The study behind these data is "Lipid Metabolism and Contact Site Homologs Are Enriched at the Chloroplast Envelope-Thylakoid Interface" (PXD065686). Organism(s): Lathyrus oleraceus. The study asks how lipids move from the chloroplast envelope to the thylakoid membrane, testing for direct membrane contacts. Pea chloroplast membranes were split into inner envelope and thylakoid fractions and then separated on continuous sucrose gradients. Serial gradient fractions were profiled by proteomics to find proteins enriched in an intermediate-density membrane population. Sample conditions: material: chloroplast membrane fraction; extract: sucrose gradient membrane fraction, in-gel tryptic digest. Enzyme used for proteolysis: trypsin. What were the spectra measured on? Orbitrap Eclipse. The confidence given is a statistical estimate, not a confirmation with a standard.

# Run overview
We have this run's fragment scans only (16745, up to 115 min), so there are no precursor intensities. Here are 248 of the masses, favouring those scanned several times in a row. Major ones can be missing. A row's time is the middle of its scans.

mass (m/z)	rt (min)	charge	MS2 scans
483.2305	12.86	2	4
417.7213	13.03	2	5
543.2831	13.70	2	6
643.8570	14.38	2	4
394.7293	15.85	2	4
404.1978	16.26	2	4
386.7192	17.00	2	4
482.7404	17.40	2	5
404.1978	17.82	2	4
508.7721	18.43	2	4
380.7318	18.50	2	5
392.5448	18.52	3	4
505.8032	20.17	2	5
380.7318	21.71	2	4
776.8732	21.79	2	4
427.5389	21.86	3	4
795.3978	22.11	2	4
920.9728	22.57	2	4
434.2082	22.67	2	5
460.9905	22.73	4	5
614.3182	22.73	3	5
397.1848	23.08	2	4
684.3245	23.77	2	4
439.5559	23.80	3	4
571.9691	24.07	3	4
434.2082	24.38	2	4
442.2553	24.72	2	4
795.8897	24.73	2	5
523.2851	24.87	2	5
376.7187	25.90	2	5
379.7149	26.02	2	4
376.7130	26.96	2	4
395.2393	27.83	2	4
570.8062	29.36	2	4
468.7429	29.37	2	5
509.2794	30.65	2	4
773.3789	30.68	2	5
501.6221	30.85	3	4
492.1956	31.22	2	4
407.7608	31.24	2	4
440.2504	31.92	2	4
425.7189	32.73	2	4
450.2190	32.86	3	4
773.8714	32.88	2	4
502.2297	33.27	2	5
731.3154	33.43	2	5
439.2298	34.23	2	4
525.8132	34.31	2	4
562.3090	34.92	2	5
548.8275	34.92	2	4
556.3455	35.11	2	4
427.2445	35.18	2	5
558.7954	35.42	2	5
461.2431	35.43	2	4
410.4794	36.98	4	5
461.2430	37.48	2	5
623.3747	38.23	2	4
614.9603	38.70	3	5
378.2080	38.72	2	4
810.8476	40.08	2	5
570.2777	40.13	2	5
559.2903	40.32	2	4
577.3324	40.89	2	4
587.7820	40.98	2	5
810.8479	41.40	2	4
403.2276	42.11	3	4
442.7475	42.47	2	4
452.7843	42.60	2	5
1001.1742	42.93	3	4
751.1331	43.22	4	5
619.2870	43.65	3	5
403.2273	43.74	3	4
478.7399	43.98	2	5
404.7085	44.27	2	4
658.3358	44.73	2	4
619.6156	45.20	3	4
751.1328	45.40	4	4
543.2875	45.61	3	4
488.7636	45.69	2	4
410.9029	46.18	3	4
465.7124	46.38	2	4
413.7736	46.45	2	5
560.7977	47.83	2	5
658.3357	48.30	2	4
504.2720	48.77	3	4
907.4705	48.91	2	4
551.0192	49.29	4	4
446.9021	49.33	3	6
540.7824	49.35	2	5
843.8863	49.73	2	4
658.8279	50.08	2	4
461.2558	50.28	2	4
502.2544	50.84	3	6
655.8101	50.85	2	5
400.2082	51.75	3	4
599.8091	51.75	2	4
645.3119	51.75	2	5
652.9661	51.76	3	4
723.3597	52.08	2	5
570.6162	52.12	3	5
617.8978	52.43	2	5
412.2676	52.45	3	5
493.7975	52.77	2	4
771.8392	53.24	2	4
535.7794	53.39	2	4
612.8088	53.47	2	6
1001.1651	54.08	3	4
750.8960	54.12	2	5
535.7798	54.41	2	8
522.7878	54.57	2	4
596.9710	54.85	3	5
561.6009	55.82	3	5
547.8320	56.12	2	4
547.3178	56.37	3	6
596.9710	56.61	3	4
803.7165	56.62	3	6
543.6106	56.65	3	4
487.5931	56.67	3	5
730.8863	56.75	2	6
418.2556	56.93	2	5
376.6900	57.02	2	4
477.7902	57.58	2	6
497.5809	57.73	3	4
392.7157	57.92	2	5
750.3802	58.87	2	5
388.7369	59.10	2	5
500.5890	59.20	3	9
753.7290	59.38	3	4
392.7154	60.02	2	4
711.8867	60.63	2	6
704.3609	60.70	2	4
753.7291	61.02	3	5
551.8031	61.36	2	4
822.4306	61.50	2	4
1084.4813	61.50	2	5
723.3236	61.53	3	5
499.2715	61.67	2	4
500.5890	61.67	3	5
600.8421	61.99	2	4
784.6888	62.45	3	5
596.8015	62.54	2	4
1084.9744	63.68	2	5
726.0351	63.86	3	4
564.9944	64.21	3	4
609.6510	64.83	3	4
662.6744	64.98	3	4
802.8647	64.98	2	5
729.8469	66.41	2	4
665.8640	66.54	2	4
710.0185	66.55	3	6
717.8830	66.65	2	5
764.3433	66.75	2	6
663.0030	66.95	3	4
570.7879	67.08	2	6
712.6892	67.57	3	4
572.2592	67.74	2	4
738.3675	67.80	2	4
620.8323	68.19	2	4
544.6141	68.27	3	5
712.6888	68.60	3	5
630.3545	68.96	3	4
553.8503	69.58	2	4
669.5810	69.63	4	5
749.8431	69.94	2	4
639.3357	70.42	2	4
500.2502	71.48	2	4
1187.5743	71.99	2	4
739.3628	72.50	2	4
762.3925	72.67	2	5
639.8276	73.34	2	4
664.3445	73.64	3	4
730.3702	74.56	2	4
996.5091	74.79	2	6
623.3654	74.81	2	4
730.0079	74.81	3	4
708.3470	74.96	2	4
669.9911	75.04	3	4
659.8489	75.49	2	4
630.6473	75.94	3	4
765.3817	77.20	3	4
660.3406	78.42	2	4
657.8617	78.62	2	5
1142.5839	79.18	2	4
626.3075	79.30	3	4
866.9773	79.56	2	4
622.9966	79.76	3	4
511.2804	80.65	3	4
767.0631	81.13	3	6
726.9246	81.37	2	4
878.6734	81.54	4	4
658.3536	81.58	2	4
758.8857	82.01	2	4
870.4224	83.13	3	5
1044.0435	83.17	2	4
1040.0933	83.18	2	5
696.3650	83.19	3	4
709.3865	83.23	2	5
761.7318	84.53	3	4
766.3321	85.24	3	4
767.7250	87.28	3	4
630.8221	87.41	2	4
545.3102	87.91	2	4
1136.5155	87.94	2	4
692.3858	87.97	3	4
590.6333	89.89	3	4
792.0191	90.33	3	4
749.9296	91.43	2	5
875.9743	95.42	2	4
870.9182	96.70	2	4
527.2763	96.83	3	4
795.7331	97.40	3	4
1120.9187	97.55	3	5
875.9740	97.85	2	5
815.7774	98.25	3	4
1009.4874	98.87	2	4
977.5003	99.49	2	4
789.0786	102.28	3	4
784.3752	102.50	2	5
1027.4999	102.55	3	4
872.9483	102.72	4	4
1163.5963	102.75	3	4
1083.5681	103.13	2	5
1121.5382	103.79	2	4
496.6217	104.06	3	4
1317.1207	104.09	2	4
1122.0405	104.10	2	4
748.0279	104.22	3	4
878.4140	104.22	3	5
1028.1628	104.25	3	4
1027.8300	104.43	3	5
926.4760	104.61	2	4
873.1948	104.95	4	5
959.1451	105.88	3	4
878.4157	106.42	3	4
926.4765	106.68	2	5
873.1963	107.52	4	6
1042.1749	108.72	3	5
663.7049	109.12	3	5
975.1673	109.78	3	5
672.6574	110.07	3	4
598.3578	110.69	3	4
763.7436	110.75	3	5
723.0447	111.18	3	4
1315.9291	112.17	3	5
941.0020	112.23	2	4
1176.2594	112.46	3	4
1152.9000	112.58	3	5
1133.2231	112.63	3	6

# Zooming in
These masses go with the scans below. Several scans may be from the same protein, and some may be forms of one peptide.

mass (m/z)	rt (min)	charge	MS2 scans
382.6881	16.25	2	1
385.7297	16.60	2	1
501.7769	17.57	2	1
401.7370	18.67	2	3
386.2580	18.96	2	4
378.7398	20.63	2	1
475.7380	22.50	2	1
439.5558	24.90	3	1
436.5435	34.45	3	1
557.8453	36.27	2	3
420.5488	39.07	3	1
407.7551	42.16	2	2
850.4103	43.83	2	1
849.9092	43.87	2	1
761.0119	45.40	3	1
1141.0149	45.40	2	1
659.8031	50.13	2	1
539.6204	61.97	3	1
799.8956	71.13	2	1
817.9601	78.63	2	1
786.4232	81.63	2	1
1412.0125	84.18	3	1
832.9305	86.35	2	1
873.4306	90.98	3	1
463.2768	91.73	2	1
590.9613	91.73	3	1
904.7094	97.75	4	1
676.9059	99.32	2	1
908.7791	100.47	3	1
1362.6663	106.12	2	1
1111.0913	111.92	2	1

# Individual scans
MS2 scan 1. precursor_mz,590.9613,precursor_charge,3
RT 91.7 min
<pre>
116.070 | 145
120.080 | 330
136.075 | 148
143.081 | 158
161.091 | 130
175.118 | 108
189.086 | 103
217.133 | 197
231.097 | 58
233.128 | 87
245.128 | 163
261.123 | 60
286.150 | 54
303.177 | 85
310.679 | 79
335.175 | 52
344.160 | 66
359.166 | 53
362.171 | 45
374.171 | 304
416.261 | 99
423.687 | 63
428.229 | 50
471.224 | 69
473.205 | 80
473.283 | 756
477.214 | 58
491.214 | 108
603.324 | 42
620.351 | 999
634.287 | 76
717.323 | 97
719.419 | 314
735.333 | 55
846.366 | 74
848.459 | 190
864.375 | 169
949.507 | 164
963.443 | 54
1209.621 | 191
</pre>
Identified fragments: y1 +R at 175.12; y2 +Q at 303.18; y3 +L at 416.26; y4 +G at 473.28; y5 +F at 620.35; y5++ at 310.68; y6 +V at 719.42; y7 +E at 848.46; y8 +T at 949.51; y10 +PY at 1209.62; b2 +ST at 189.09; y2-NH3 at 286.15; y5-NH3 at 603.32; a2 at 161.09; int(PF-CO) at 217.13; int(TE) at 231.10; int(PY-CO) at 233.13; int(PF) at 245.13; int(PY) at 261.12; int(PYT-H2O) at 344.16; int(PYT) at 362.17; int(PFQ[+0.9840]) at 374.17; int(PFQ[+0.9840]P) at 471.22; int(Q[+0.9840]PYT) at 491.21; int(PFQ[+0.9840]PY) at 634.29; int(PFQ[+0.9840]PYT) at 735.33; imm(F) at 120.08; imm(Y) at 136.08
Matches: {"STPFQ[+0.9840]PYTEVFGLQR": "high"}
From: Chlorophyll a-b binding protein, chloroplastic (KIW84_076717, A0A9D5A3V3)

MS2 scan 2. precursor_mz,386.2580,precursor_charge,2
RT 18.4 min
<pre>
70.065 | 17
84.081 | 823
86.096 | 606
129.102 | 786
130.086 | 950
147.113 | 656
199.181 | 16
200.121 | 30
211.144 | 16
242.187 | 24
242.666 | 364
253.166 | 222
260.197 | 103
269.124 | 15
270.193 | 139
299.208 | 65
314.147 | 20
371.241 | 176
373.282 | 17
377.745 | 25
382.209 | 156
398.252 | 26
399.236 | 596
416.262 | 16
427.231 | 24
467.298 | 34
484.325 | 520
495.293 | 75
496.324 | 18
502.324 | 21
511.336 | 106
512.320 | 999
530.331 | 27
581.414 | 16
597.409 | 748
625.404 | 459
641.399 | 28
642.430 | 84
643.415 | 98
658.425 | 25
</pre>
Identified fragments: y1 +K at 147.11; y2 +L at 260.20; y6 at 643.42; b3 +KVA at 299.21; b5 +NV at 512.32; b6 +L at 625.40; y1-H2O at 129.10; y1-NH3 at 130.09; y2-H2O at 242.19; b2-NH3 at 211.14; b5-NH3 at 495.29; a5 at 484.33; a6 at 597.41; precursor-NH3++ at 377.75; imm(K-NH3) at 84.08; imm(L/I) at 86.10
Matches: {"KVANVLK": "very low", "IKNGVIK": "very low", "KLKNLVG": "very low"}
More than one peptide fits the precursor and some of the fragments.
From: Phosphotransferase (KIW84_025458, A0A9D4YLW3), if the peptide is right

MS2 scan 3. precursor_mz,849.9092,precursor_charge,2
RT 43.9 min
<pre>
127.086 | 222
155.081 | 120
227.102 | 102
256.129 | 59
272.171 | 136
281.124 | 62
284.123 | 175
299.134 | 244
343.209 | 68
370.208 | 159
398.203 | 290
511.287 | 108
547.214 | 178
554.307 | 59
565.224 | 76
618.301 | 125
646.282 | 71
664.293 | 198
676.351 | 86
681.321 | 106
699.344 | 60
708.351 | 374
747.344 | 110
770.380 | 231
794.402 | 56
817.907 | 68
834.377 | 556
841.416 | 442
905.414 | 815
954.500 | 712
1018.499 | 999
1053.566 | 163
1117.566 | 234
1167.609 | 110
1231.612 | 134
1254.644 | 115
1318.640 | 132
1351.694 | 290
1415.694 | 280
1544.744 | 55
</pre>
Identified fragments: y2 +PR at 272.17; y3 +A at 343.21; y5 +QM[+15.9949] at 618.30; y6 +E at 747.34; y7 +S at 834.38; y8 +A at 905.41; y9 +L at 1018.50; y10 +V at 1117.57; y11 +N at 1231.61; y12 +S at 1318.64; y13 +P at 1415.69; y13++ at 708.35; y14 +E at 1544.74; b2 +GP at 155.08; b3 +E at 284.12; b7 at 681.32; b8 +L at 794.40; y5-CH4SO at 554.31; y7-CH4SO at 770.38; y8-CH4SO at 841.42; y9-CH4SO at 954.50; y10-CH4SO at 1053.57; y11-CH4SO at 1167.61; y12-CH4SO at 1254.64; y13-CH4SO at 1351.69; y13-CH4SO++ at 676.35; y13-H2O++ at 699.34; b6-NH3 at 565.22; b7-NH3 at 664.29; a2 at 127.09; a3 at 256.13; precursor-CH4SO++ at 817.91; int(PE) at 227.10; int(PSN-H2O) at 281.12; int(PSN) at 299.13; int(PSNV) at 398.20; int(PSNVL) at 511.29
Matches: {"GPEPSNVLASEQM[+15.9949]APR": "very high"}
From: Sodium/proton antiporter 1 (KIW84_065893, A0A9D5AAD9)

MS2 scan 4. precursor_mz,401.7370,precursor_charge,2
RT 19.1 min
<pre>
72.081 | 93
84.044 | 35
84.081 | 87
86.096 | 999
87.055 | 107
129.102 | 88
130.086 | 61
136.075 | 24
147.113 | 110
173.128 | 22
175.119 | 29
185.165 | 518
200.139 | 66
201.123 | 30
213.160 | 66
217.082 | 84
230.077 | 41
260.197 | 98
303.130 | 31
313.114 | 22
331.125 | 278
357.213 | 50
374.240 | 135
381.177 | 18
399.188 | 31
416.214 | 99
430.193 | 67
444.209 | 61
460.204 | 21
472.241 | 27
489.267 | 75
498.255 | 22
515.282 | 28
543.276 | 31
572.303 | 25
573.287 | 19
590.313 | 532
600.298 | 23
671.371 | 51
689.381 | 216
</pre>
Identified fragments: y1 +K at 147.11; y2 +I at 260.20; y3 +N at 374.24; y4 +D at 489.27; y5 +T at 590.31; y6 +V at 689.38; b2 +IV at 213.16; b5 +TDN at 543.28; y1-H2O at 129.10; y1-NH3 at 130.09; y3-NH3 at 357.21; y4-NH3 at 472.24; y5-H2O at 572.30; y5-NH3 at 573.29; y6-H2O at 671.37; a2 at 185.17; a5 at 515.28; int(VT-CO) at 173.13; int(VT) at 201.12; int(TD) at 217.08; int(DN) at 230.08; int(TDN-H2O) at 313.11; int(TDN) at 331.13; int(VTDN) at 430.19; int(TDNI) at 444.21; imm(V) at 72.08; imm(K-NH3) at 84.08; imm(L/I) at 86.10; imm(N) at 87.06
Matches: {"IVTDNIK": "very high"}
From: Sodium/proton antiporter 1 (KIW84_065893, A0A9D5AAD9)

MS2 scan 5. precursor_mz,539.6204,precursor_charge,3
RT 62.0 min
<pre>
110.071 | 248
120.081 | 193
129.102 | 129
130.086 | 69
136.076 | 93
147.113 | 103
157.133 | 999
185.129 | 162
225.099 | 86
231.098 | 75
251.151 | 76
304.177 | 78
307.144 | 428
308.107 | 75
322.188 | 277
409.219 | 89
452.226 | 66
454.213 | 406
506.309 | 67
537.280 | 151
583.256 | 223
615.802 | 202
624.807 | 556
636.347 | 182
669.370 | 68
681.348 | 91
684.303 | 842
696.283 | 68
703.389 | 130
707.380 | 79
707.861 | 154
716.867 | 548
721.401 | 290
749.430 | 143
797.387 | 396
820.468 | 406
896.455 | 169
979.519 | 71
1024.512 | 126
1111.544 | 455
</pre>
Identified fragments: y1 +K at 147.11; y2 +C[+57.0215] at 307.14; y3 +F at 454.21; y4 +E at 583.26; y5 +T at 684.30; y6 +I at 797.39; y7 +V at 896.46; y8 +Q at 1024.51; y9 +S at 1111.54; y10++ +H at 624.81; y11++ +L at 681.35; y12++ +A at 716.87; b2 +AI at 185.13; b5 +ALH at 506.31; b7 +SQ at 721.40; b8 +V at 820.47; y1-H2O at 129.10; y1-NH3 at 130.09; y10-H2O++ at 615.80; y12-H2O++ at 707.86; b7-H2O at 703.39; a2 at 157.13; int(HS) at 225.10; int(TE) at 231.10; int(LH) at 251.15; int(FC[+57.0215]) at 308.11; int(ALH) at 322.19; int(ALHS) at 409.22; int(HSQV) at 452.23; imm(H) at 110.07; imm(F) at 120.08
Matches: {"AIALHSQVITEFC[+57.0215]K": "very high"}
From: Protein PROTON GRADIENT REGULATION 5 (KIW84_063419, A0A9D5A785)

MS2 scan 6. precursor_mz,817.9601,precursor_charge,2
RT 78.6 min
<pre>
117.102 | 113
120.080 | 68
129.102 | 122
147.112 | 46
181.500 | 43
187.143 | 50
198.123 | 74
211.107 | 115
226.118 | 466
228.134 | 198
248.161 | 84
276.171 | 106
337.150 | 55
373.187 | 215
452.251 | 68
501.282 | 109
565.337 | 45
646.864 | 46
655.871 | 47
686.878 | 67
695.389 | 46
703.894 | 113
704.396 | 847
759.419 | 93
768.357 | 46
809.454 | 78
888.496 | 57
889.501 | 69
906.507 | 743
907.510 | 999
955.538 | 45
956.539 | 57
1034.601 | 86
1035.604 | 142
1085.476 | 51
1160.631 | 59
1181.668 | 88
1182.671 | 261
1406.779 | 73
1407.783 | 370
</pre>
Identified fragments: nothing assigned
Matches: unassigned
Some peaks fit a peptide that may have been co-isolated: VQPQFKPPFLGFTK/2 at m/z 817.46, with y1 at 147.11; b2 at 228.13; y2 at 248.16; y4 at 452.25; y5 at 565.34; y7 at 809.45; y8 at 906.51; y9 at 1034.60; y10 at 1181.67; b10 at 1182.67; y12 at 1406.78

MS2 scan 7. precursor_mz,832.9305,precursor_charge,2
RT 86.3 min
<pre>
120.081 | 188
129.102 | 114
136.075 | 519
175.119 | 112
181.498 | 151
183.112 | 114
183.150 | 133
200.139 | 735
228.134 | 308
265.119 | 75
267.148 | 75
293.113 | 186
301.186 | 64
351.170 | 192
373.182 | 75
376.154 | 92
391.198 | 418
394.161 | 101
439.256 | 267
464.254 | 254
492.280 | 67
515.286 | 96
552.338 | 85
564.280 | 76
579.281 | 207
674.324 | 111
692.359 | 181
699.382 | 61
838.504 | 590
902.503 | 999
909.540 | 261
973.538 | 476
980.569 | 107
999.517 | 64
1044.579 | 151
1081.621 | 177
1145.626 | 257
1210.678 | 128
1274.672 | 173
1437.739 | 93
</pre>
Identified fragments: y3 +M[+15.9949]GK at 351.17; y4 +I at 464.25; y5 +D at 579.28; y6 +L at 692.36; y8 +PL at 902.50; y9 +A at 973.54; y10 +A at 1044.58; y11 +T at 1145.63; y12 +E at 1274.67; y13 +Y at 1437.74; b2 +NL at 228.13; b3 +Y at 391.20; y1-H2O at 129.10; y5-CH4SO at 515.29; y8-CH4SO at 838.50; y9-CH4SO at 909.54; y11-CH4SO at 1081.62; a2 at 200.14; int(YE-CO) at 265.12; int(YE) at 293.11; int(DIM[+15.9949]) at 376.15; int(YET) at 394.16; int(PLLD) at 439.26; int(PLLDI) at 552.34; imm(Y) at 136.08
Matches: {"NLYETAAPLLDIM[+15.9949]GK": "very high"}
From: Glyoxylate/succinic semialdehyde reductase 2 (KIW84_058050, A0A9D4X7U7)

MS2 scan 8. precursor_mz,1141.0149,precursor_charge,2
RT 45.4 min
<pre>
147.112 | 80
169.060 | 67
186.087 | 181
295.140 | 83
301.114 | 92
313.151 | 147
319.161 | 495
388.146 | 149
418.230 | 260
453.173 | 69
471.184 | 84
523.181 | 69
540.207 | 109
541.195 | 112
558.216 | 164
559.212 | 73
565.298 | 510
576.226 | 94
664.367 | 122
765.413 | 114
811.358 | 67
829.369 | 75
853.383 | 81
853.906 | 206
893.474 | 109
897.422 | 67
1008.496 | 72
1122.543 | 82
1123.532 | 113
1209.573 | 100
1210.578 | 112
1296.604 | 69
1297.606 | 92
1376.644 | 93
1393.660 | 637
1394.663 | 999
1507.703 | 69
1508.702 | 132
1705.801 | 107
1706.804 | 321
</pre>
Identified fragments: y1 +K at 147.11; y3 +GD at 319.16; y4 +V at 418.23; y5 +F at 565.30; y6 +V at 664.37; y7 +T at 765.41; y8 +Q at 893.47; y9 +D at 1008.50; y10 +N at 1122.54; y11 +S at 1209.57; y12 +S at 1296.60; y13 +P at 1393.66; y14 +N at 1507.70; y16 +PT at 1705.80; b2 +NA at 186.09; b3 +D at 301.11; b4 +S at 388.15; b6 +TS at 576.23; y13-NH3 at 1376.64; b2-NH3 at 169.06; b5-H2O at 471.18; b6-H2O at 558.22; int(PTN-H2O) at 295.14; int(PTN) at 313.15; y11 13C at 1210.58; y12 13C at 1297.61; y13 13C at 1394.66
Matches: {"NADSTSPTNPSSNDQTVFVGDK": "very high"}
From: Transmembrane protein (KIW84_060497, A0A9D4W0B2)

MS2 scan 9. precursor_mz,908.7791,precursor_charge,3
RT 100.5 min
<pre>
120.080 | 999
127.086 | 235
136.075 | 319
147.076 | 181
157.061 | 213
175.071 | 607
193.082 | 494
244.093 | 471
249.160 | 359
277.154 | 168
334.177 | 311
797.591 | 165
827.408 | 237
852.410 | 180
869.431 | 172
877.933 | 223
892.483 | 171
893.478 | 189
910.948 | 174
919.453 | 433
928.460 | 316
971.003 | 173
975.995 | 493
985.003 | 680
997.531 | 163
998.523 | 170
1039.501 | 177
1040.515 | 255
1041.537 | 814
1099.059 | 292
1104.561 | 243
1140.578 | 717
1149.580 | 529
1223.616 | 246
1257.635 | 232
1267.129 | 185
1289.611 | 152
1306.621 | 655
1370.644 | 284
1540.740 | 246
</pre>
Identified fragments: y2 +SS at 193.08; y8 at 869.43; b10 at 1104.56; b12 +SD at 1306.62; b15++ +PLH at 827.41; b16++ +T at 877.93; b17++ +T at 928.46; b18++ +I at 985.00; b19++ +I at 1041.54; b20++ +D at 1099.06; b21++ +T at 1149.58; y2-H2O at 175.07; b17-H2O++ at 919.45; b18-H2O++ at 976.00; b21-H2O++ at 1140.58; b23-H2O++ at 1257.64; a2 at 127.09; imm(F) at 120.08
Matches: {"GPLNNWATHLSDPLHTTIIDTFSSS": "high"}
From: Chlorophyll a-b binding protein, chloroplastic (KIW84_076717, A0A9D5A3V3)

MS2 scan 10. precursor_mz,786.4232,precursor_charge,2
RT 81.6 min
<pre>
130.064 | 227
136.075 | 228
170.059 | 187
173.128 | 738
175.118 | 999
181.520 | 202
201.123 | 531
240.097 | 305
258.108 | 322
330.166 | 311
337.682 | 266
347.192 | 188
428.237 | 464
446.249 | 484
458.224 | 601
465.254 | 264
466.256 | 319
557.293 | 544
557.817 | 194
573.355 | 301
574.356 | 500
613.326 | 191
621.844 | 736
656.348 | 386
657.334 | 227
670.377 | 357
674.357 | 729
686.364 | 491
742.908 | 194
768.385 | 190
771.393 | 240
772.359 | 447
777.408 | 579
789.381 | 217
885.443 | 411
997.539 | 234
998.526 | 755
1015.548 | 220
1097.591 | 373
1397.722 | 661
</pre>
Identified fragments: y1 +R at 175.12; y3 +RD at 446.25; y5 +ID at 674.36; y6 +D at 789.38; y8 +LI at 1015.55; y9++ +V at 557.82; y10++ +Q at 621.84; y11++ +E at 686.36; y12++ +L at 742.91; b2 +SL at 201.12; b3 +E at 330.17; b4 +Q at 458.22; b5 +V at 557.29; b6 +L at 670.38; b12 at 1397.72; y3-H2O at 428.24; y5-H2O at 656.35; y5-NH3 at 657.33; y6-NH3 at 772.36; y7-NH3 at 885.44; y8-H2O at 997.54; y8-NH3 at 998.53; y9-NH3 at 1097.59; y10-NH3++ at 613.33; a2 at 173.13; precursor-H2O++ at 777.41; int(EQ-H2O) at 240.10; int(EQ) at 258.11
Matches: {"SLEQVLIDIDRDR": "very high"}
From: ATP-dependent Clp protease proteolytic subunit (KIW84_024125, A0A9D4YKP0)

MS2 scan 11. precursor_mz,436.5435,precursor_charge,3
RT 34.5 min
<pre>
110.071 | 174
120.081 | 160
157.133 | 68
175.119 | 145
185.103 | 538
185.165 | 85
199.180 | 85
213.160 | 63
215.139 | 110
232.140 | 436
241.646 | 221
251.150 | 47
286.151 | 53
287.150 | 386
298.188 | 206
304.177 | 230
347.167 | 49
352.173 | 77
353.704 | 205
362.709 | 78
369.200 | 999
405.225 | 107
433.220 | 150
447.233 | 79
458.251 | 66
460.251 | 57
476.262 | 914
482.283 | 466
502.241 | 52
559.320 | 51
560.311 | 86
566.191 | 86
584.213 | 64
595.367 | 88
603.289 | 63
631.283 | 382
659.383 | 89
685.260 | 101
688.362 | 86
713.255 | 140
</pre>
Identified fragments: y1 +R at 175.12; y2 +G at 232.14; y3 +H at 369.20; y3++ at 185.10; y4 +I at 482.28; y4++ at 241.65; y5 +L at 595.37; y5++ at 298.19; y6++ +E at 362.71; b2 +FR at 304.18; b3 +E at 433.22; b4 +C[+47.9847] at 584.21; b5 +E at 713.26; y3-NH3 at 352.17; y6-H2O++ at 353.70; b2-NH3 at 287.15; a3 at 405.23; a5 at 685.26; int(IH) at 251.15; int(RE) at 286.15; int(REC[+47.9847]E) at 566.19; imm(H) at 110.07; imm(F) at 120.08
Matches: {"FREC[+47.9847]ELIHGR": "high"}
From: Chlorophyll a-b binding protein, chloroplastic (KIW84_076717, A0A9D5A3V3)

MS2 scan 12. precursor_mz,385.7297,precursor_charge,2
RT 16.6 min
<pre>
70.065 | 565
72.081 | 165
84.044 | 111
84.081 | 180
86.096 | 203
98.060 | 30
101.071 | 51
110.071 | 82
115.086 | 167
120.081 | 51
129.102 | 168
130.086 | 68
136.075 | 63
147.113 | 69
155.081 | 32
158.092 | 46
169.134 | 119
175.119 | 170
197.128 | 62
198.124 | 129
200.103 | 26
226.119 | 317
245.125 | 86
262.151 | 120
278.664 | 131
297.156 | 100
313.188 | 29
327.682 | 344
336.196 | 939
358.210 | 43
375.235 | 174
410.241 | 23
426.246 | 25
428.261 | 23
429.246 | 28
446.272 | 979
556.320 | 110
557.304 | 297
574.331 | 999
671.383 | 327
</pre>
Identified fragments: y1 +R at 175.12; y2 +S at 262.15; y3 +L at 375.24; y4 +A at 446.27; y5 +Q at 574.33; y6 +P at 671.38; y6++ at 336.20; b2 +VP at 197.13; y1-NH3 at 158.09; y2-NH3 at 245.13; y3-NH3 at 358.21; y4-H2O at 428.26; y4-NH3 at 429.25; y5-H2O at 556.32; y5-NH3 at 557.30; y5-H2O++ at 278.66; y6-NH3++ at 327.68; a2 at 169.13; int(PQ-CO) at 198.12; int(QA) at 200.10; int(PQ) at 226.12; int(PQA) at 297.16; int(QAL) at 313.19; int(PQAL) at 410.24; imm(P) at 70.07; imm(V) at 72.08; imm(Q-NH3) at 84.04; imm(L/I) at 86.10; imm(Q) at 101.07
Matches: {"VPQALSR": "very high"}
From: Sodium/proton antiporter 1 (KIW84_065893, A0A9D5AAD9)

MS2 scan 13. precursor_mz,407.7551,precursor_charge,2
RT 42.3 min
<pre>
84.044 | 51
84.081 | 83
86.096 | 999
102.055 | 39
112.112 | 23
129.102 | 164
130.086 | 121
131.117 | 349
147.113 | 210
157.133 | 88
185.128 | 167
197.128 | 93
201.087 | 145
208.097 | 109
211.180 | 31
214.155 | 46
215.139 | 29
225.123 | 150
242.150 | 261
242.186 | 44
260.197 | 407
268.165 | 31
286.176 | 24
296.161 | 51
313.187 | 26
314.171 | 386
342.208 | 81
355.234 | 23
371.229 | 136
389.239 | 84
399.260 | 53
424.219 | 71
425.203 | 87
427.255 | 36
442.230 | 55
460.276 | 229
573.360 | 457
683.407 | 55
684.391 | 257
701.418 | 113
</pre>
Identified fragments: y1 +K at 147.11; y2 +I at 260.20; y3 +E at 389.24; y4 +A at 460.28; y5 +L at 573.36; y6 +Q at 701.42; b2 +LQ at 242.15; b3 +L at 355.23; y1-H2O at 129.10; y1-NH3 at 130.09; y2-H2O at 242.19; y3-H2O at 371.23; y6-H2O at 683.41; y6-NH3 at 684.39; y6-H2O++ at 342.21; b2-NH3 at 225.12; a2 at 214.16; int(LA-CO) at 157.13; int(LA) at 185.13; int(AE) at 201.09; int(LAE-H2O) at 296.16; int(QLA) at 313.19; int(LAE) at 314.17; int(LAEI) at 427.26; int(QLAE) at 442.23; imm(E-H2O) at 84.04; imm(K-NH3) at 84.08; imm(L/I) at 86.10; imm(E) at 102.06
Matches: {"LQLAEIK": "very high"}
From: Chlorophyll a-b binding protein, chloroplastic (KIW84_076717, A0A9D5A3V3)

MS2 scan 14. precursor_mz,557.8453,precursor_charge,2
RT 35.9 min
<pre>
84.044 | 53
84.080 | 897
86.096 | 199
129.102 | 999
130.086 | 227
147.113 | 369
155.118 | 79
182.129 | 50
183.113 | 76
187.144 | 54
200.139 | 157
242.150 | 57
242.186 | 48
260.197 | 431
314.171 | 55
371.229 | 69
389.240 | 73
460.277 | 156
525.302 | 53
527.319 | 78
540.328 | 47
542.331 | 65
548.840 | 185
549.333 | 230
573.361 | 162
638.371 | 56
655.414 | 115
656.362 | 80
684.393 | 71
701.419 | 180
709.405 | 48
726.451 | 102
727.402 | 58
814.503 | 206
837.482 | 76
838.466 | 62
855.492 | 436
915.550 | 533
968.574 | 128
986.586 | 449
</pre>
Compared with scan 13, the neutral mass is about 300.18 Da heavier. Recurring here: that scan's y1, y2, y3, y4, y5 and y6. Moved by the same mass: scan 13's b2 to 542.33 (b5 here), b3 to 655.41 (b6 here).
Identified fragments: y1 +K at 147.11; y2 +I at 260.20; y3 +E at 389.24; y4 +A at 460.28; y5 +L at 573.36; y6 +Q at 701.42; y7 +L at 814.50; y8 +T at 915.55; y9 +A at 986.59; b2 +KA at 200.14; b5 +TLQ at 542.33; b6 +L at 655.41; b7 +A at 726.45; b8 +E at 855.49; b9 +I at 968.57; y1-H2O at 129.10; y1-NH3 at 130.09; y2-H2O at 242.19; y3-H2O at 371.23; y6-NH3 at 684.39; b2-H2O at 182.13; b2-NH3 at 183.11; b5-NH3 at 525.30; b8-H2O at 837.48; b8-NH3 at 838.47; precursor-H2O++ at 548.84; precursor-NH3++ at 549.33; int(LQ) at 242.15; int(LAE) at 314.17; imm(E-H2O) at 84.04; imm(K-NH3) at 84.08; imm(L/I) at 86.10
Matches: {"KATLQLAEIK": "very high"}
From: Chlorophyll a-b binding protein, chloroplastic (KIW84_076717, A0A9D5A3V3)

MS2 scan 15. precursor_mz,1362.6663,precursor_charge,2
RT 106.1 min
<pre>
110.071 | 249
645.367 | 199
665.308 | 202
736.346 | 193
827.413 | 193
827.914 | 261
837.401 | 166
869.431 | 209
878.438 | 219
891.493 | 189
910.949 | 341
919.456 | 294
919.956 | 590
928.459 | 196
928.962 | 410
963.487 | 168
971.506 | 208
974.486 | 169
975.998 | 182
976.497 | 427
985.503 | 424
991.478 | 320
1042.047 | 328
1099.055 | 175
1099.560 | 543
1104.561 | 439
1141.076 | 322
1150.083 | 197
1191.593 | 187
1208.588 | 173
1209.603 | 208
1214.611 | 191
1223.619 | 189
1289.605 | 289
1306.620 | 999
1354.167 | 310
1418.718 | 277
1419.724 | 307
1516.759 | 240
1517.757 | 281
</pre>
Same neutral mass as scan 9, at another charge, but 6 min later. Recurring here: scan 9's b10, b12, b15++, b17++, b20++ and y8.
Identified fragments: y8 at 869.43; y11 +HTT at 1208.59; y13 +PL at 1418.72; b9 at 991.48; b10 +L at 1104.56; b11 +S at 1191.59; b12 +D at 1306.62; b14 +PL at 1516.76; b15++ +H at 827.41; b17++ +TT at 928.46; b20++ +IID at 1099.06; b6-NH3 at 665.31; b7-NH3 at 736.35; b12-NH3 at 1289.61; b17-H2O++ at 919.46; b18-H2O++ at 976.00; b18-NH3++ at 976.50; b21-NH3++ at 1141.08; b22-NH3++ at 1214.61; a9 at 963.49; precursor-NH3++ at 1354.17; imm(H) at 110.07; b15++ 13C at 827.91; b17-H2O++ 13C at 919.96; b17++ 13C at 928.96; y13 13C at 1419.72; b14 13C at 1517.76
Matches: {"GPLNNWATHLSDPLHTTIIDTFSSS": "high"}
From: Chlorophyll a-b binding protein, chloroplastic (KIW84_076717, A0A9D5A3V3)

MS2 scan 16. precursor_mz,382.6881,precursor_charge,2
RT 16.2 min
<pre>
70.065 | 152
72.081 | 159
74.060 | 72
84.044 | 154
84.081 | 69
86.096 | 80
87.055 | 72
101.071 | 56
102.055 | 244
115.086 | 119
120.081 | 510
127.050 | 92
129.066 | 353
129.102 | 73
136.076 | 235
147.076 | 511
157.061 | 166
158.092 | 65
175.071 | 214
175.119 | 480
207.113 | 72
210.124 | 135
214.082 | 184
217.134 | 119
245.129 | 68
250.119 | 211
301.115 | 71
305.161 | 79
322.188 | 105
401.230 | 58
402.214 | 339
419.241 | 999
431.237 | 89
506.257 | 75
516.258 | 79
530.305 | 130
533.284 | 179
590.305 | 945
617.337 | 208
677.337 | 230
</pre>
Identified fragments: y1 +R at 175.12; y2 +F at 322.19; y3 +P at 419.24; y4 +N at 533.28; y5 +G at 590.31; y6 +S at 677.34; b2 +SS at 175.07; y1-NH3 at 158.09; y2-NH3 at 305.16; y3-H2O at 401.23; y3-NH3 at 402.21; y4-NH3 at 516.26; b2-H2O at 157.06; b3-H2O at 214.08; a2 at 147.08; int(PF-CO) at 217.13; int(PF) at 245.13; imm(P) at 70.07; imm(N) at 87.06; imm(F) at 120.08
Matches: {"SSGNPFR": "very high"}
From: Uncharacterized protein (KIW84_013192, A0A9D5BJP3)

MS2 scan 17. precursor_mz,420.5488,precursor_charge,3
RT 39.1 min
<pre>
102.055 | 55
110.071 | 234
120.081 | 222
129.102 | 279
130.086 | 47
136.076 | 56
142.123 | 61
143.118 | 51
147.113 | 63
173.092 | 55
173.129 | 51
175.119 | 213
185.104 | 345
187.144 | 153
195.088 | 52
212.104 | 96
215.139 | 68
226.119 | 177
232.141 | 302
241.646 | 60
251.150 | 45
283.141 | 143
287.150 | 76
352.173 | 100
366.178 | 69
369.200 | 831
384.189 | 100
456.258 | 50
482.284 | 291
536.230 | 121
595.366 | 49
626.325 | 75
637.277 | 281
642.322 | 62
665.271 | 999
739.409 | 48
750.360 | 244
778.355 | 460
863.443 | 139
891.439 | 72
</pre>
Relative to scan 11, this peptide measures about 47.98 Da lighter. Recurring here: that scan's y1, y2, y3, y3++, y4, y4++ and y5. Shifted by that mass: that scan's b4 to 536.23, b5 to 665.27.
Identified fragments: y1 +R at 175.12; y2 +G at 232.14; y3 +H at 369.20; y3++ at 185.10; y4 +I at 482.28; y4++ at 241.65; y5 +L at 595.37; b4 at 536.23; b5 +E at 665.27; b6 +L at 778.36; b7 +I at 891.44; y3-NH3 at 352.17; b2-NH3 at 287.15; a5 at 637.28; a6 at 750.36; a7 at 863.44; int(HG) at 195.09; int(IH) at 251.15; imm(E) at 102.06; imm(H) at 110.07; imm(F) at 120.08
Matches: {"FRECELIHGR": "very high"}
From: Chlorophyll a-b binding protein, chloroplastic (KIW84_076717, A0A9D5A3V3)

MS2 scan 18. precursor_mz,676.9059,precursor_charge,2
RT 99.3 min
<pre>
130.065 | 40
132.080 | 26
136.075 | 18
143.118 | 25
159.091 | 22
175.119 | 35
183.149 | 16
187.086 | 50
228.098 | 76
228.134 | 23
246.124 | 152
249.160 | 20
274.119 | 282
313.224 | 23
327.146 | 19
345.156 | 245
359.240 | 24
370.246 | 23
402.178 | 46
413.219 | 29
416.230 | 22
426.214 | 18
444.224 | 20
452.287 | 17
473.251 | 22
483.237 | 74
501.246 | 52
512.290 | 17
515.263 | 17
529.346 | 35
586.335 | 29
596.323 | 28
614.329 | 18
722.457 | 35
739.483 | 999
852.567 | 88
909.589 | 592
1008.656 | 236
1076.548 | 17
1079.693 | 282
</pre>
Identified fragments: y1 +R at 175.12; y3 +AI at 359.24; y5 +GI at 529.35; y7 +PI at 739.48; y7++ at 370.25; y8 +I at 852.57; y9 +G at 909.59; y10 +V at 1008.66; y11 +A at 1079.69; b2 +SW at 274.12; b3 +A at 345.16; b4 +V at 444.22; b5 +G at 501.25; b6 +I at 614.33; y7-NH3 at 722.46; b3-H2O at 327.15; b4-H2O at 426.21; b5-H2O at 483.24; b6-H2O at 596.32; a2 at 246.12; a4 at 416.23; a5 at 473.25; a6 at 586.34; int(AVG) at 228.13; int(PIGIA) at 452.29; imm(W) at 159.09
Matches: {"SWAVGIPIGIAIR": "very high"}
From: Transmembrane protein (KIW84_060497, A0A9D4W0B2)

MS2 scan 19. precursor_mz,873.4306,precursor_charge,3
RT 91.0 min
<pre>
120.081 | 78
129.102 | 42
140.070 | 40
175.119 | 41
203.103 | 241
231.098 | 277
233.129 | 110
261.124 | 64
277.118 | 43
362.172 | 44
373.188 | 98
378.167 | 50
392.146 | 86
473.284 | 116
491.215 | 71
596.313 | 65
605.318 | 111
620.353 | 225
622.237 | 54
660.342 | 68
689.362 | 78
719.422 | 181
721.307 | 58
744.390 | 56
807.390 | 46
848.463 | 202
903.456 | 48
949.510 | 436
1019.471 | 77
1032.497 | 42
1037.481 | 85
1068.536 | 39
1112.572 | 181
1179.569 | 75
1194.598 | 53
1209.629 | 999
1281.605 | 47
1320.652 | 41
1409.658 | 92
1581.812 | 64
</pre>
Against scan 1, this peptide measures about 847.41 Da heavier. Shared peaks include that scan's y1, y4, y5, y6, y7, y8 and y10.
Identified fragments: y1 +R at 175.12; y4 +GLQ at 473.28; y5 +F at 620.35; y6 +V at 719.42; y7 +E at 848.46; y8 +T at 949.51; y9 +Y at 1112.57; y10 +P at 1209.63; y10++ at 605.32; y13 +PFQ at 1581.81; y20++ at 1194.60; b2 +TE at 231.10; b3 +F at 378.17; b5 +ED at 622.24; b6 +V at 721.31; b9 +KST at 1037.48; b11 +PF at 1281.61; b12 +Q at 1409.66; y10-H2O++ at 596.31; y11-NH3 at 1320.65; y11-H2O++ at 660.34; b9-H2O at 1019.47; a2 at 203.10; int(PY-CO) at 233.13; int(PY) at 261.12; int(EF) at 277.12; int(PYT) at 362.17; int(PFQ) at 373.19; int(FED) at 392.15; int(FEDV) at 491.22; imm(F) at 120.08
Matches: {"TEFEDVKSTPFQPYTEVFGLQR": "very high"}
From: Chlorophyll a-b binding protein, chloroplastic (KIW84_076717, A0A9D5A3V3)

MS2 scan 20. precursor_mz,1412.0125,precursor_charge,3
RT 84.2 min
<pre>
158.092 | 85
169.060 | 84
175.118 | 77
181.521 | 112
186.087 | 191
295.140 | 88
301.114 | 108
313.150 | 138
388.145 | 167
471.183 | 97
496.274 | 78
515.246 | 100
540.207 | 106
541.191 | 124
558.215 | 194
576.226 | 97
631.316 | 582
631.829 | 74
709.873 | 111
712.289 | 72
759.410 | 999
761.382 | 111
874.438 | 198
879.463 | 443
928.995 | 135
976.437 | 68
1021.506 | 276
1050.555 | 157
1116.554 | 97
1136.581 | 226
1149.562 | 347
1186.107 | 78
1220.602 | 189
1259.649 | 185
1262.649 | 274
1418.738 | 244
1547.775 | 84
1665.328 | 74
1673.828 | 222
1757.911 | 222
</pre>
Compared with scan 8, the neutral mass is about 1953.00 Da heavier. Shared peaks include that scan's b2, b3, b4 and b6.
Identified fragments: y1 +R at 175.12; y6 at 631.32; y7 +K at 759.41; y8 +D at 874.44; y9 +F at 1021.51; y10 +Q at 1149.56; y11 +I at 1262.65; y11++ at 631.83; y13 +GV at 1418.74; y13++ at 709.87; y14 +E at 1547.78; y16 +PL at 1757.91; y16++ at 879.46; y17++ +V at 929.00; y19++ +KD at 1050.56; y21++ +GD at 1136.58; y22++ +V at 1186.11; y23++ +F at 1259.65; y31++ at 1673.83; b2 +NA at 186.09; b3 +D at 301.11; b4 +S at 388.15; b6 +TS at 576.23; y31-NH3++ at 1665.33; b2-NH3 at 169.06; b5-H2O at 471.18; b6-H2O at 558.22; a2 at 158.09; int(PTN-H2O) at 295.14; int(PTN) at 313.15; int(PLEGV) at 496.27
Matches: {"NADSTSPTNPSSNDQTVFVGDKDVPLEGVIQFDKPNSSAR": "very high"}
From: Transmembrane protein (KIW84_060497, A0A9D4W0B2)

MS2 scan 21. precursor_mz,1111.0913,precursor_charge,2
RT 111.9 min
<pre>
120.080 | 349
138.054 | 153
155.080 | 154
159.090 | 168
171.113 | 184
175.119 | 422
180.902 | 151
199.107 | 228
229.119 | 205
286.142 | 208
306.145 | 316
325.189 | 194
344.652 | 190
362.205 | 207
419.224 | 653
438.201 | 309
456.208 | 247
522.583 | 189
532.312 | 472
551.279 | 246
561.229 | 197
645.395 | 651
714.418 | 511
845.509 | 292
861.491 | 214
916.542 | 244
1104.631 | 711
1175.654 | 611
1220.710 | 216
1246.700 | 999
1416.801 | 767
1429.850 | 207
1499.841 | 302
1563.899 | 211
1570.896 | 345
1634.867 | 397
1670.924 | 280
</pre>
Identified fragments: y4 at 362.21; y5 +G at 419.22; y6 +L at 532.31; y7 +I at 645.40; y9 +SI at 845.51; y10 +A at 916.54; y12 +ST at 1104.63; y13 +A at 1175.65; y14 +A at 1246.70; y16 +GI at 1416.80; y18 +AM[+15.9949] at 1634.87; b3 +ADV at 286.14; y17-CH4SO at 1499.84; b5-H2O at 456.21; int(GI) at 171.11
Matches: {"ADVSTIAM[+15.9949]GIAASTASIILGGGTK": "very high"}
From: ATP-dependent Clp protease proteolytic subunit (KIW84_024125, A0A9D4YKP0)

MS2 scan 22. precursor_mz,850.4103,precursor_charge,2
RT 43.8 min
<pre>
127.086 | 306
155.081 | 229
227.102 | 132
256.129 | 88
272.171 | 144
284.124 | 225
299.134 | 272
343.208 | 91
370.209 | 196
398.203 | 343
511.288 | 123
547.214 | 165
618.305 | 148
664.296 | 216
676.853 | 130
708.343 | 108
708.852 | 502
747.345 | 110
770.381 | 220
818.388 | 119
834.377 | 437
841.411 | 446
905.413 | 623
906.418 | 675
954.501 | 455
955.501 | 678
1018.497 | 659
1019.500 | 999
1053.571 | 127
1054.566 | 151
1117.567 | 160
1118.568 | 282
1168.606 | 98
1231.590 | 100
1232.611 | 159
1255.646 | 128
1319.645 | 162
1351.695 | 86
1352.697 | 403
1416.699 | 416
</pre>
Identified fragments: y2 +PR at 272.17; y3 +A at 343.21; y5 +QM[+15.9949] at 618.31; y6 +E at 747.35; y7 +S at 834.38; y8 +A at 905.41; y9 +L at 1018.50; y10 +V at 1117.57; y13++ +PSN at 708.34; b2 +GP at 155.08; b3 +E at 284.12; y7-CH4SO at 770.38; y8-CH4SO at 841.41; y9-CH4SO at 954.50; y10-CH4SO at 1053.57; y13-CH4SO at 1351.70; b7-NH3 at 664.30; a2 at 127.09; a3 at 256.13; int(PSN) at 299.13; int(PSNV) at 398.20; int(PSNVL) at 511.29; y8 13C at 906.42; y9-CH4SO 13C at 955.50; y9 13C at 1019.50; y10-CH4SO 13C at 1054.57; y10 13C at 1118.57; y13-CH4SO 13C at 1352.70
Matches: {"GPEPSNVLASEQM[+15.9949]APR as its M+1 isotope": "high", "GPEPSN[+0.9840]VLASEQM[+15.9949]APR": "very low"}
The extra dalton could be deamidation or an isotope peak.
From: Sodium/proton antiporter 1 (KIW84_065893, A0A9D5AAD9)

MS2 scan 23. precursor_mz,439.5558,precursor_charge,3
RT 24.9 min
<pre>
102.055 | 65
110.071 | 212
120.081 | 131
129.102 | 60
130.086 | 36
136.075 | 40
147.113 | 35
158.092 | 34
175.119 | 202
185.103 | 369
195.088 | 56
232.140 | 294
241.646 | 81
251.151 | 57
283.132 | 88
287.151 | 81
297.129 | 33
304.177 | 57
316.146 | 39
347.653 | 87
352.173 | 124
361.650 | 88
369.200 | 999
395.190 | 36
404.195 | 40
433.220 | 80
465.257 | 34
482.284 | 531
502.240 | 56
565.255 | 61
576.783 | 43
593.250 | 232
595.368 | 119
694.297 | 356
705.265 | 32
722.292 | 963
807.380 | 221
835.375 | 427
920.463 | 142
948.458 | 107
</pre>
Relative to scan 17, the neutral mass is about 57.02 Da heavier. Recurring here: scan 17's y1, y2, y3, y3++, y4, y4++ and y5. Shifted by that mass: that scan's b4 to 593.25, b5 to 722.29, b6 to 835.38, b7 to 948.46.
Identified fragments: y1 +R at 175.12; y2 +G at 232.14; y3 +H at 369.20; y3++ at 185.10; y4 +I at 482.28; y4++ at 241.65; y5 +L at 595.37; b2 +FR at 304.18; b3 +E at 433.22; b4 +C[+57.0215] at 593.25; b4++ at 297.13; b5 +E at 722.29; b5++ at 361.65; b6 +L at 835.38; b7 +I at 948.46; y1-NH3 at 158.09; y3-NH3 at 352.17; y4-NH3 at 465.26; y9-NH3++ at 576.78; b2-NH3 at 287.15; b5-NH3 at 705.27; a4 at 565.26; a5 at 694.30; a6 at 807.38; a7 at 920.46; int(HG) at 195.09; int(IH) at 251.15; imm(E) at 102.06; imm(H) at 110.07; imm(F) at 120.08
Matches: {"FREC[+57.0215]ELIHGR": "very high"}
From: Chlorophyll a-b binding protein, chloroplastic (KIW84_076717, A0A9D5A3V3)

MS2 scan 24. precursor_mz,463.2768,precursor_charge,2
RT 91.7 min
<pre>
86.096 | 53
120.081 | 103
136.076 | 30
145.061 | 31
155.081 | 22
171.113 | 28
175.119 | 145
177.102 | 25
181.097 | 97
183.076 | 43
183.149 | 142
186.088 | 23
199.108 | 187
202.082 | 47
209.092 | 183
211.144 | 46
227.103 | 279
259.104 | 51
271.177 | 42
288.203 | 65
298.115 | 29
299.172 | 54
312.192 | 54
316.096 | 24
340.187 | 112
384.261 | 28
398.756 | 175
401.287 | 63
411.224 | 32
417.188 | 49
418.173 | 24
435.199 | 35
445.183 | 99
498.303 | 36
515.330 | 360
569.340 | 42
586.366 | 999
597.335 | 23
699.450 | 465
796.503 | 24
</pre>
Identified fragments: y1 +R at 175.12; y2 +L at 288.20; y5 +LGQ at 586.37; y6 +L at 699.45; y7 +P at 796.50; y7++ at 398.76; b2 +EP at 227.10; b3 +L at 340.19; y2-NH3 at 271.18; y5-NH3 at 569.34; b2-H2O at 209.09; a2 at 199.11; a3 at 312.19; int(LG) at 171.11; int(PL-CO) at 183.15; int(GQ) at 186.09; int(PL) at 211.14; int(LGQ) at 299.17; imm(L/I) at 86.10
Matches: {"EPLLGQLR": "very high"}
From: 50S ribosomal protein L16, chloroplastic (KIW84_023222, A0A9D4VHK2)

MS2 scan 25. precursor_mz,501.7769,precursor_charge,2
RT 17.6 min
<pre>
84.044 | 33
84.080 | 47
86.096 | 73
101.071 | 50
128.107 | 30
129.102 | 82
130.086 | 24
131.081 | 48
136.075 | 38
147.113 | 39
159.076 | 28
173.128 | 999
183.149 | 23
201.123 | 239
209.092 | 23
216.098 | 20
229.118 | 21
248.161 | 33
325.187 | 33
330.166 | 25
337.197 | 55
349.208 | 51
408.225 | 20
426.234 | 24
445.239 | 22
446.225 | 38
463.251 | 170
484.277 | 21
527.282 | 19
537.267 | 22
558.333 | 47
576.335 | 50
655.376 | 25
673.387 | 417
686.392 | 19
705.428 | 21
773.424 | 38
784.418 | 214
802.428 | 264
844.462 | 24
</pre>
Identified fragments: y1 +K at 147.11; y2 +T at 248.16; y3 +T at 349.21; y4 +N at 463.25; y5 +I at 576.34; y6 +P at 673.39; y6++ at 337.20; y7 +E at 802.43; b2 +TV at 201.12; b3 +E at 330.17; y1-H2O at 129.10; y1-NH3 at 130.09; y4-H2O at 445.24; y4-NH3 at 446.23; y6-H2O at 655.38; y7-H2O at 784.42; a2 at 173.13; int(NT) at 216.10; int(VE) at 229.12; int(PIN) at 325.19; int(PINT) at 426.23; int(PINTT) at 527.28; imm(E-H2O) at 84.04; imm(K-NH3) at 84.08; imm(L/I) at 86.10
Matches: {"TVEPINTTK": "very high"}
From: Lipoyl-binding domain-containing protein (KIW84_053832, A0A9D5ADS7)

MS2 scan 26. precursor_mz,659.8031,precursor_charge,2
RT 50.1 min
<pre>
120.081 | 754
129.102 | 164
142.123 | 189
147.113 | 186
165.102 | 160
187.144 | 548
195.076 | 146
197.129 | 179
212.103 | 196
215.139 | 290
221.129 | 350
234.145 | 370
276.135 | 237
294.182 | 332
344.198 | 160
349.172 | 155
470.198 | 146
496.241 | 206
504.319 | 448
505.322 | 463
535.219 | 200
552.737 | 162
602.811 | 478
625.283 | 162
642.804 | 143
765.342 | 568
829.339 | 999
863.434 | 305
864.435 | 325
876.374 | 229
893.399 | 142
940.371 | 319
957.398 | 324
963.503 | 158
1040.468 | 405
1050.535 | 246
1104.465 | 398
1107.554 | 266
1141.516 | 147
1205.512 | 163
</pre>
Identified fragments: y1 +K at 147.11; y2 +S at 234.15; y3 +D at 349.17; y4 +F at 496.24; y5 +E at 625.28; y7 +GM[+15.9949] at 829.34; y8 +Q at 957.40; y9 +F at 1104.47; y9++ at 552.74; y10 +T at 1205.51; b2 +IT at 215.14; y1-H2O at 129.10; y7-CH4SO at 765.34; y8-CH4SO at 893.40; y8-NH3 at 940.37; y8-H2O++ at 470.20; y9-CH4SO at 1040.47; y10-CH4SO at 1141.52; b2-H2O at 197.13; b3-H2O at 344.20; a2 at 187.14; int(FQ) at 276.14; imm(F) at 120.08
Matches: {"ITFQGM[+15.9949]EFDSK": "very high"}
From: Protein TRIGALACTOSYLDIACYLGLYCEROL 5, chloroplastic (KIW84_051389, A0A9D4WJW9)

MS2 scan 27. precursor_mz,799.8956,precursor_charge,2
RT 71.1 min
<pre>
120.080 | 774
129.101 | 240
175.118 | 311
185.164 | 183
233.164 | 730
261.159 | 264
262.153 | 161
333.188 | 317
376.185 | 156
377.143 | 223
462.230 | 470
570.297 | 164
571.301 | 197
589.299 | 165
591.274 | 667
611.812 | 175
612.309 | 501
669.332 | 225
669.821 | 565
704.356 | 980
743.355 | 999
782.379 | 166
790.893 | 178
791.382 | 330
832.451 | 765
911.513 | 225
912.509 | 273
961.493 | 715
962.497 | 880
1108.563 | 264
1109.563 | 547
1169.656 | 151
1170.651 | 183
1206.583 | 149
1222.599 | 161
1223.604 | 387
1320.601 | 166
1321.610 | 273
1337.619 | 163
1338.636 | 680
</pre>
Identified fragments: nothing assigned
Matches: no reliable match
Some peaks fit a peptide that may have been co-isolated: LFDNFEKLEEASR/2 at m/z 799.40, with y1 at 175.12; b2 at 261.16; y2 at 262.15; y3 at 333.19; b3 at 376.19; y4 at 462.23; y5 at 591.27; y6 at 704.36; y7 at 832.45; y8 at 961.49; y9 at 1108.56; y10 at 1222.60

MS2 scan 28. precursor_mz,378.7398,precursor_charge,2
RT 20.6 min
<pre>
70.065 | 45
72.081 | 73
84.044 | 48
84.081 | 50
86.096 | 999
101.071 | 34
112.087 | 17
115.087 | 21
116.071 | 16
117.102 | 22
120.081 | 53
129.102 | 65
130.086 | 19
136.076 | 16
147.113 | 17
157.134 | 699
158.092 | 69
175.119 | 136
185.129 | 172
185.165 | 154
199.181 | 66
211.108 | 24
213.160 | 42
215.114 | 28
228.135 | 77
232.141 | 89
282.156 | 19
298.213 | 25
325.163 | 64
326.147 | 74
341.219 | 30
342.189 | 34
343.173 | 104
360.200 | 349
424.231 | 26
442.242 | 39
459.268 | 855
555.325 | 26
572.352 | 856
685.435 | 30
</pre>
Identified fragments: y1 +R at 175.12; y2 +G at 232.14; y3 +Q at 360.20; y4 +V at 459.27; y5 +L at 572.35; b2 +LA at 185.13; b3 +L at 298.21; y1-NH3 at 158.09; y2-NH3 at 215.11; y3-H2O at 342.19; y3-NH3 at 343.17; y4-NH3 at 442.24; y5-NH3 at 555.33; a2 at 157.13; int(LV-CO) at 185.17; int(LV) at 213.16; int(VQ) at 228.14; int(LVQ) at 341.22; imm(V) at 72.08; imm(Q-NH3) at 84.04; imm(L/I) at 86.10; imm(Q) at 101.07; imm(R-NH3) at 112.09
Matches: {"LALVQGR": "high"}
From: malate dehydrogenase (KIW84_012684, A0A9D5BI94)

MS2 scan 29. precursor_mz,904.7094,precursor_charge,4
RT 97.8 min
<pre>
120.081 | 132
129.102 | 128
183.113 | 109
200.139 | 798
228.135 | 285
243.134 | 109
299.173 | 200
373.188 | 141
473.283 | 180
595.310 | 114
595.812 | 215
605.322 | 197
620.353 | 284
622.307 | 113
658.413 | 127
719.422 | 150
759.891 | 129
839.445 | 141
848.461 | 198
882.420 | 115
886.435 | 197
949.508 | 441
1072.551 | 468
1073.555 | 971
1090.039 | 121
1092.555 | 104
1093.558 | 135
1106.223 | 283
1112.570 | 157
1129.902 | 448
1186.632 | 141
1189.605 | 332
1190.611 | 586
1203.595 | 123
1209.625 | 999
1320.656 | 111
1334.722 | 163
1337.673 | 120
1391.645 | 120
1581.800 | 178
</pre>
Identified fragments: y4 at 473.28; y5 +F at 620.35; y6 +V at 719.42; y7 +E at 848.46; y8 +T at 949.51; y9 +Y at 1112.57; y10 +P at 1209.63; y10++ at 605.32; y11 +Q at 1337.67; y13 +PF at 1581.80; y29+++ at 1106.22; y30+++ +A at 1129.90; b2 +NL at 228.14; b3 +A at 299.17; b22++ at 1203.60; y11-NH3 at 1320.66; a2 at 200.14; int(PFQ) at 373.19; imm(F) at 120.08
Matches: {"NLAGDVIGTRTEFEDVKSTPFQPYTEVFGLQR as its M+1 isotope": "high"}
From: Chlorophyll a-b binding protein, chloroplastic (KIW84_076717, A0A9D5A3V3)

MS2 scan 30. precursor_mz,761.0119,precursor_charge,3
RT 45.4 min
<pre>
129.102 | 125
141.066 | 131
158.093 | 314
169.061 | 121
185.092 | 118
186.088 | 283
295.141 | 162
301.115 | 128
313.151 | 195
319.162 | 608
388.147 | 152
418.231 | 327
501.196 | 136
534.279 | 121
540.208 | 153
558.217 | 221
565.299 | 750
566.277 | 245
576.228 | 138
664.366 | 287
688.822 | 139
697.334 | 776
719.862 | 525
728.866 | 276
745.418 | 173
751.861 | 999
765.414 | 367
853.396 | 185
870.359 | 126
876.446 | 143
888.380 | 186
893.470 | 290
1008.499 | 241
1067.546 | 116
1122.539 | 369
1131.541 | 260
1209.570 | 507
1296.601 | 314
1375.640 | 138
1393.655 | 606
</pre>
The same neutral mass as scan 8, at another charge and at about the same time. Shared peaks include scan 8's y6, y7, y8, y9, y10, y11, y12 and y13.
Identified fragments: y3 +GDK at 319.16; y4 +V at 418.23; y5 +F at 565.30; y6 +V at 664.37; y7 +T at 765.41; y8 +Q at 893.47; y9 +D at 1008.50; y10 +N at 1122.54; y11 +S at 1209.57; y12 +S at 1296.60; y13 +P at 1393.66; y13++ at 697.33; y16++ +PTN at 853.40; b2 +NA at 186.09; b3 +D at 301.12; b4 +S at 388.15; b6 +TS at 576.23; b9 +PTN at 888.38; y1-H2O at 129.10; y8-NH3 at 876.45; y13-H2O at 1375.64; y13-NH3++ at 688.82; b2-NH3 at 169.06; b6-H2O at 558.22; b9-H2O at 870.36; a2 at 158.09; int(SP) at 185.09; int(PTN-H2O) at 295.14; int(PTN) at 313.15; int(PSSND) at 501.20
Matches: {"NADSTSPTNPSSNDQTVFVGDK": "very high"}
From: Transmembrane protein (KIW84_060497, A0A9D4W0B2)

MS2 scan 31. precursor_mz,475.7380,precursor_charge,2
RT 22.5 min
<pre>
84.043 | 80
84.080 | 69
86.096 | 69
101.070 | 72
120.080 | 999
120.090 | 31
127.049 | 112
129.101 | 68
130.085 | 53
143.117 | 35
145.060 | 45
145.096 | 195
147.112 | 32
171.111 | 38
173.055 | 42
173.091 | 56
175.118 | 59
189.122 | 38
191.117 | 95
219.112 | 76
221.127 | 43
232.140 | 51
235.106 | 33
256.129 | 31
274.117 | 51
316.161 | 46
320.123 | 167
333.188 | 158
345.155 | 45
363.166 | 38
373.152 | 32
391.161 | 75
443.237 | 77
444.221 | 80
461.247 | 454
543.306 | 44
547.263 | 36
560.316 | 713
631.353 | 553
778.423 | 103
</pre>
Identified fragments: y1 +R at 175.12; y2 +G at 232.14; y3 +T at 333.19; y4 +Q at 461.25; y5 +V at 560.32; y6 +A at 631.35; y7 +F at 778.42; b2 +GD at 173.06; b3 +F at 320.12; b4 +A at 391.16; y3-NH3 at 316.16; y4-H2O at 443.24; y4-NH3 at 444.22; b4-H2O at 373.15; a2 at 145.06; a4 at 363.17; int(AV-CO) at 143.12; int(AV) at 171.11; int(FA-CO) at 191.12; int(FA) at 219.11; imm(Q-NH3) at 84.04; imm(Q) at 101.07; imm(F) at 120.08
Matches: {"GDFAVQTGR": "very high"}
From: Nucleoside diphosphate kinase 2, chloroplastic (NDPK2, P47923)

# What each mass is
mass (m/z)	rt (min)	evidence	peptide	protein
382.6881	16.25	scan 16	SSGNPFR	Uncharacterized protein (A0A9D5BJP3)
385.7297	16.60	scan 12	VPQALSR	Sodium/proton antiporter 1 (A0A9D5AAD9)
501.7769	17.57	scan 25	TVEPINTTK	Lipoyl-binding domain-containing protein (A0A9D5ADS7)
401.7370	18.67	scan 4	IVTDNIK	Sodium/proton antiporter 1 (A0A9D5AAD9)
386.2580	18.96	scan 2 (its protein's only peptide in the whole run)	KVANVLK (only a guess)	Phosphotransferase (A0A9D4YLW3), if the peptide is right (rests on one peptide)
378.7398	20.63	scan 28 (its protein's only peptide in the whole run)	LALVQGR	malate dehydrogenase (A0A9D5BI94) (rests on one peptide)
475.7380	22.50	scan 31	GDFAVQTGR	NDPK2
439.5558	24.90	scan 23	FREC[+57.0215]ELIHGR	Chlorophyll a-b binding protein, chloroplastic (A0A9D5A3V3)
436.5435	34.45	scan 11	FREC[+47.9847]ELIHGR	Chlorophyll a-b binding protein, chloroplastic (A0A9D5A3V3)
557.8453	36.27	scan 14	KATLQLAEIK	Chlorophyll a-b binding protein, chloroplastic (A0A9D5A3V3)
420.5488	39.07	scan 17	FRECELIHGR	Chlorophyll a-b binding protein, chloroplastic (A0A9D5A3V3)
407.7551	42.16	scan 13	LQLAEIK	Chlorophyll a-b binding protein, chloroplastic (A0A9D5A3V3)
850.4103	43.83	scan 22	GPEPSNVLASEQM[+15.9949]APR as its M+1 isotope	Sodium/proton antiporter 1 (A0A9D5AAD9)
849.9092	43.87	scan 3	GPEPSNVLASEQM[+15.9949]APR	Sodium/proton antiporter 1 (A0A9D5AAD9)
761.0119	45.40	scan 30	NADSTSPTNPSSNDQTVFVGDK	Transmembrane protein (A0A9D4W0B2)
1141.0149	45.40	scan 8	NADSTSPTNPSSNDQTVFVGDK	Transmembrane protein (A0A9D4W0B2)
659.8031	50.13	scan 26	ITFQGM[+15.9949]EFDSK	Protein TRIGALACTOSYLDIACYLGLYCEROL 5, chloroplastic (A0A9D4WJW9)
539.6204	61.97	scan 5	AIALHSQVITEFC[+57.0215]K	Protein PROTON GRADIENT REGULATION 5 (A0A9D5A785)
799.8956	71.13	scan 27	unlabelled	-
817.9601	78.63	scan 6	unlabelled	-
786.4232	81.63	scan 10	SLEQVLIDIDRDR	ATP-dependent Clp protease proteolytic subunit (A0A9D4YKP0)
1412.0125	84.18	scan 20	NADSTSPTNPSSNDQTVFVGDKDVPLEGVIQFDKPNSSAR	Transmembrane protein (A0A9D4W0B2)
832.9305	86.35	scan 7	NLYETAAPLLDIM[+15.9949]GK	Glyoxylate/succinic semialdehyde reductase 2 (A0A9D4X7U7)
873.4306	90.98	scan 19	TEFEDVKSTPFQPYTEVFGLQR	Chlorophyll a-b binding protein, chloroplastic (A0A9D5A3V3)
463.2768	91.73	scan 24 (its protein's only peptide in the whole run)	EPLLGQLR	50S ribosomal protein L16, chloroplastic (A0A9D4VHK2) (rests on one peptide)
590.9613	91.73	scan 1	STPFQ[+0.9840]PYTEVFGLQR	Chlorophyll a-b binding protein, chloroplastic (A0A9D5A3V3)
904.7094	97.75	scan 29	NLAGDVIGTRTEFEDVKSTPFQPYTEVFGLQR as its M+1 isotope	Chlorophyll a-b binding protein, chloroplastic (A0A9D5A3V3)
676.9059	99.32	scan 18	SWAVGIPIGIAIR	Transmembrane protein (A0A9D4W0B2)
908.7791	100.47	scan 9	GPLNNWATHLSDPLHTTIIDTFSSS	Chlorophyll a-b binding protein, chloroplastic (A0A9D5A3V3)
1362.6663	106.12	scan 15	GPLNNWATHLSDPLHTTIIDTFSSS	Chlorophyll a-b binding protein, chloroplastic (A0A9D5A3V3)
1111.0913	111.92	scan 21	ADVSTIAM[+15.9949]GIAASTASIILGGGTK	ATP-dependent Clp protease proteolytic subunit (A0A9D4YKP0)

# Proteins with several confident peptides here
- Scans 1, 9, 11, 13, 14, 15, 17, 19, 23 and 29: 7 peptides of Chlorophyll a-b binding protein, chloroplastic (KIW84_076717, A0A9D5A3V3). These scans cover residues 105-146, 236-245 and 267-291 of its 291 residues.
- Scans 3, 4, 12 and 22: 3 peptides of Sodium/proton antiporter 1 (KIW84_065893, A0A9D5AAD9). These scans cover residues 228-234, 347-362 and 419-425 of its 580 residues.
- Scans 8, 18, 20 and 30: 3 peptides of Transmembrane protein (KIW84_060497, A0A9D4W0B2). These scans cover residues 55-94 and 173-185 of its 250 residues.
- Scans 10 and 21: 2 peptides of ATP-dependent Clp protease proteolytic subunit (KIW84_024125, A0A9D4YKP0). These scans cover residues 155-178 and 230-242 of its 297 residues.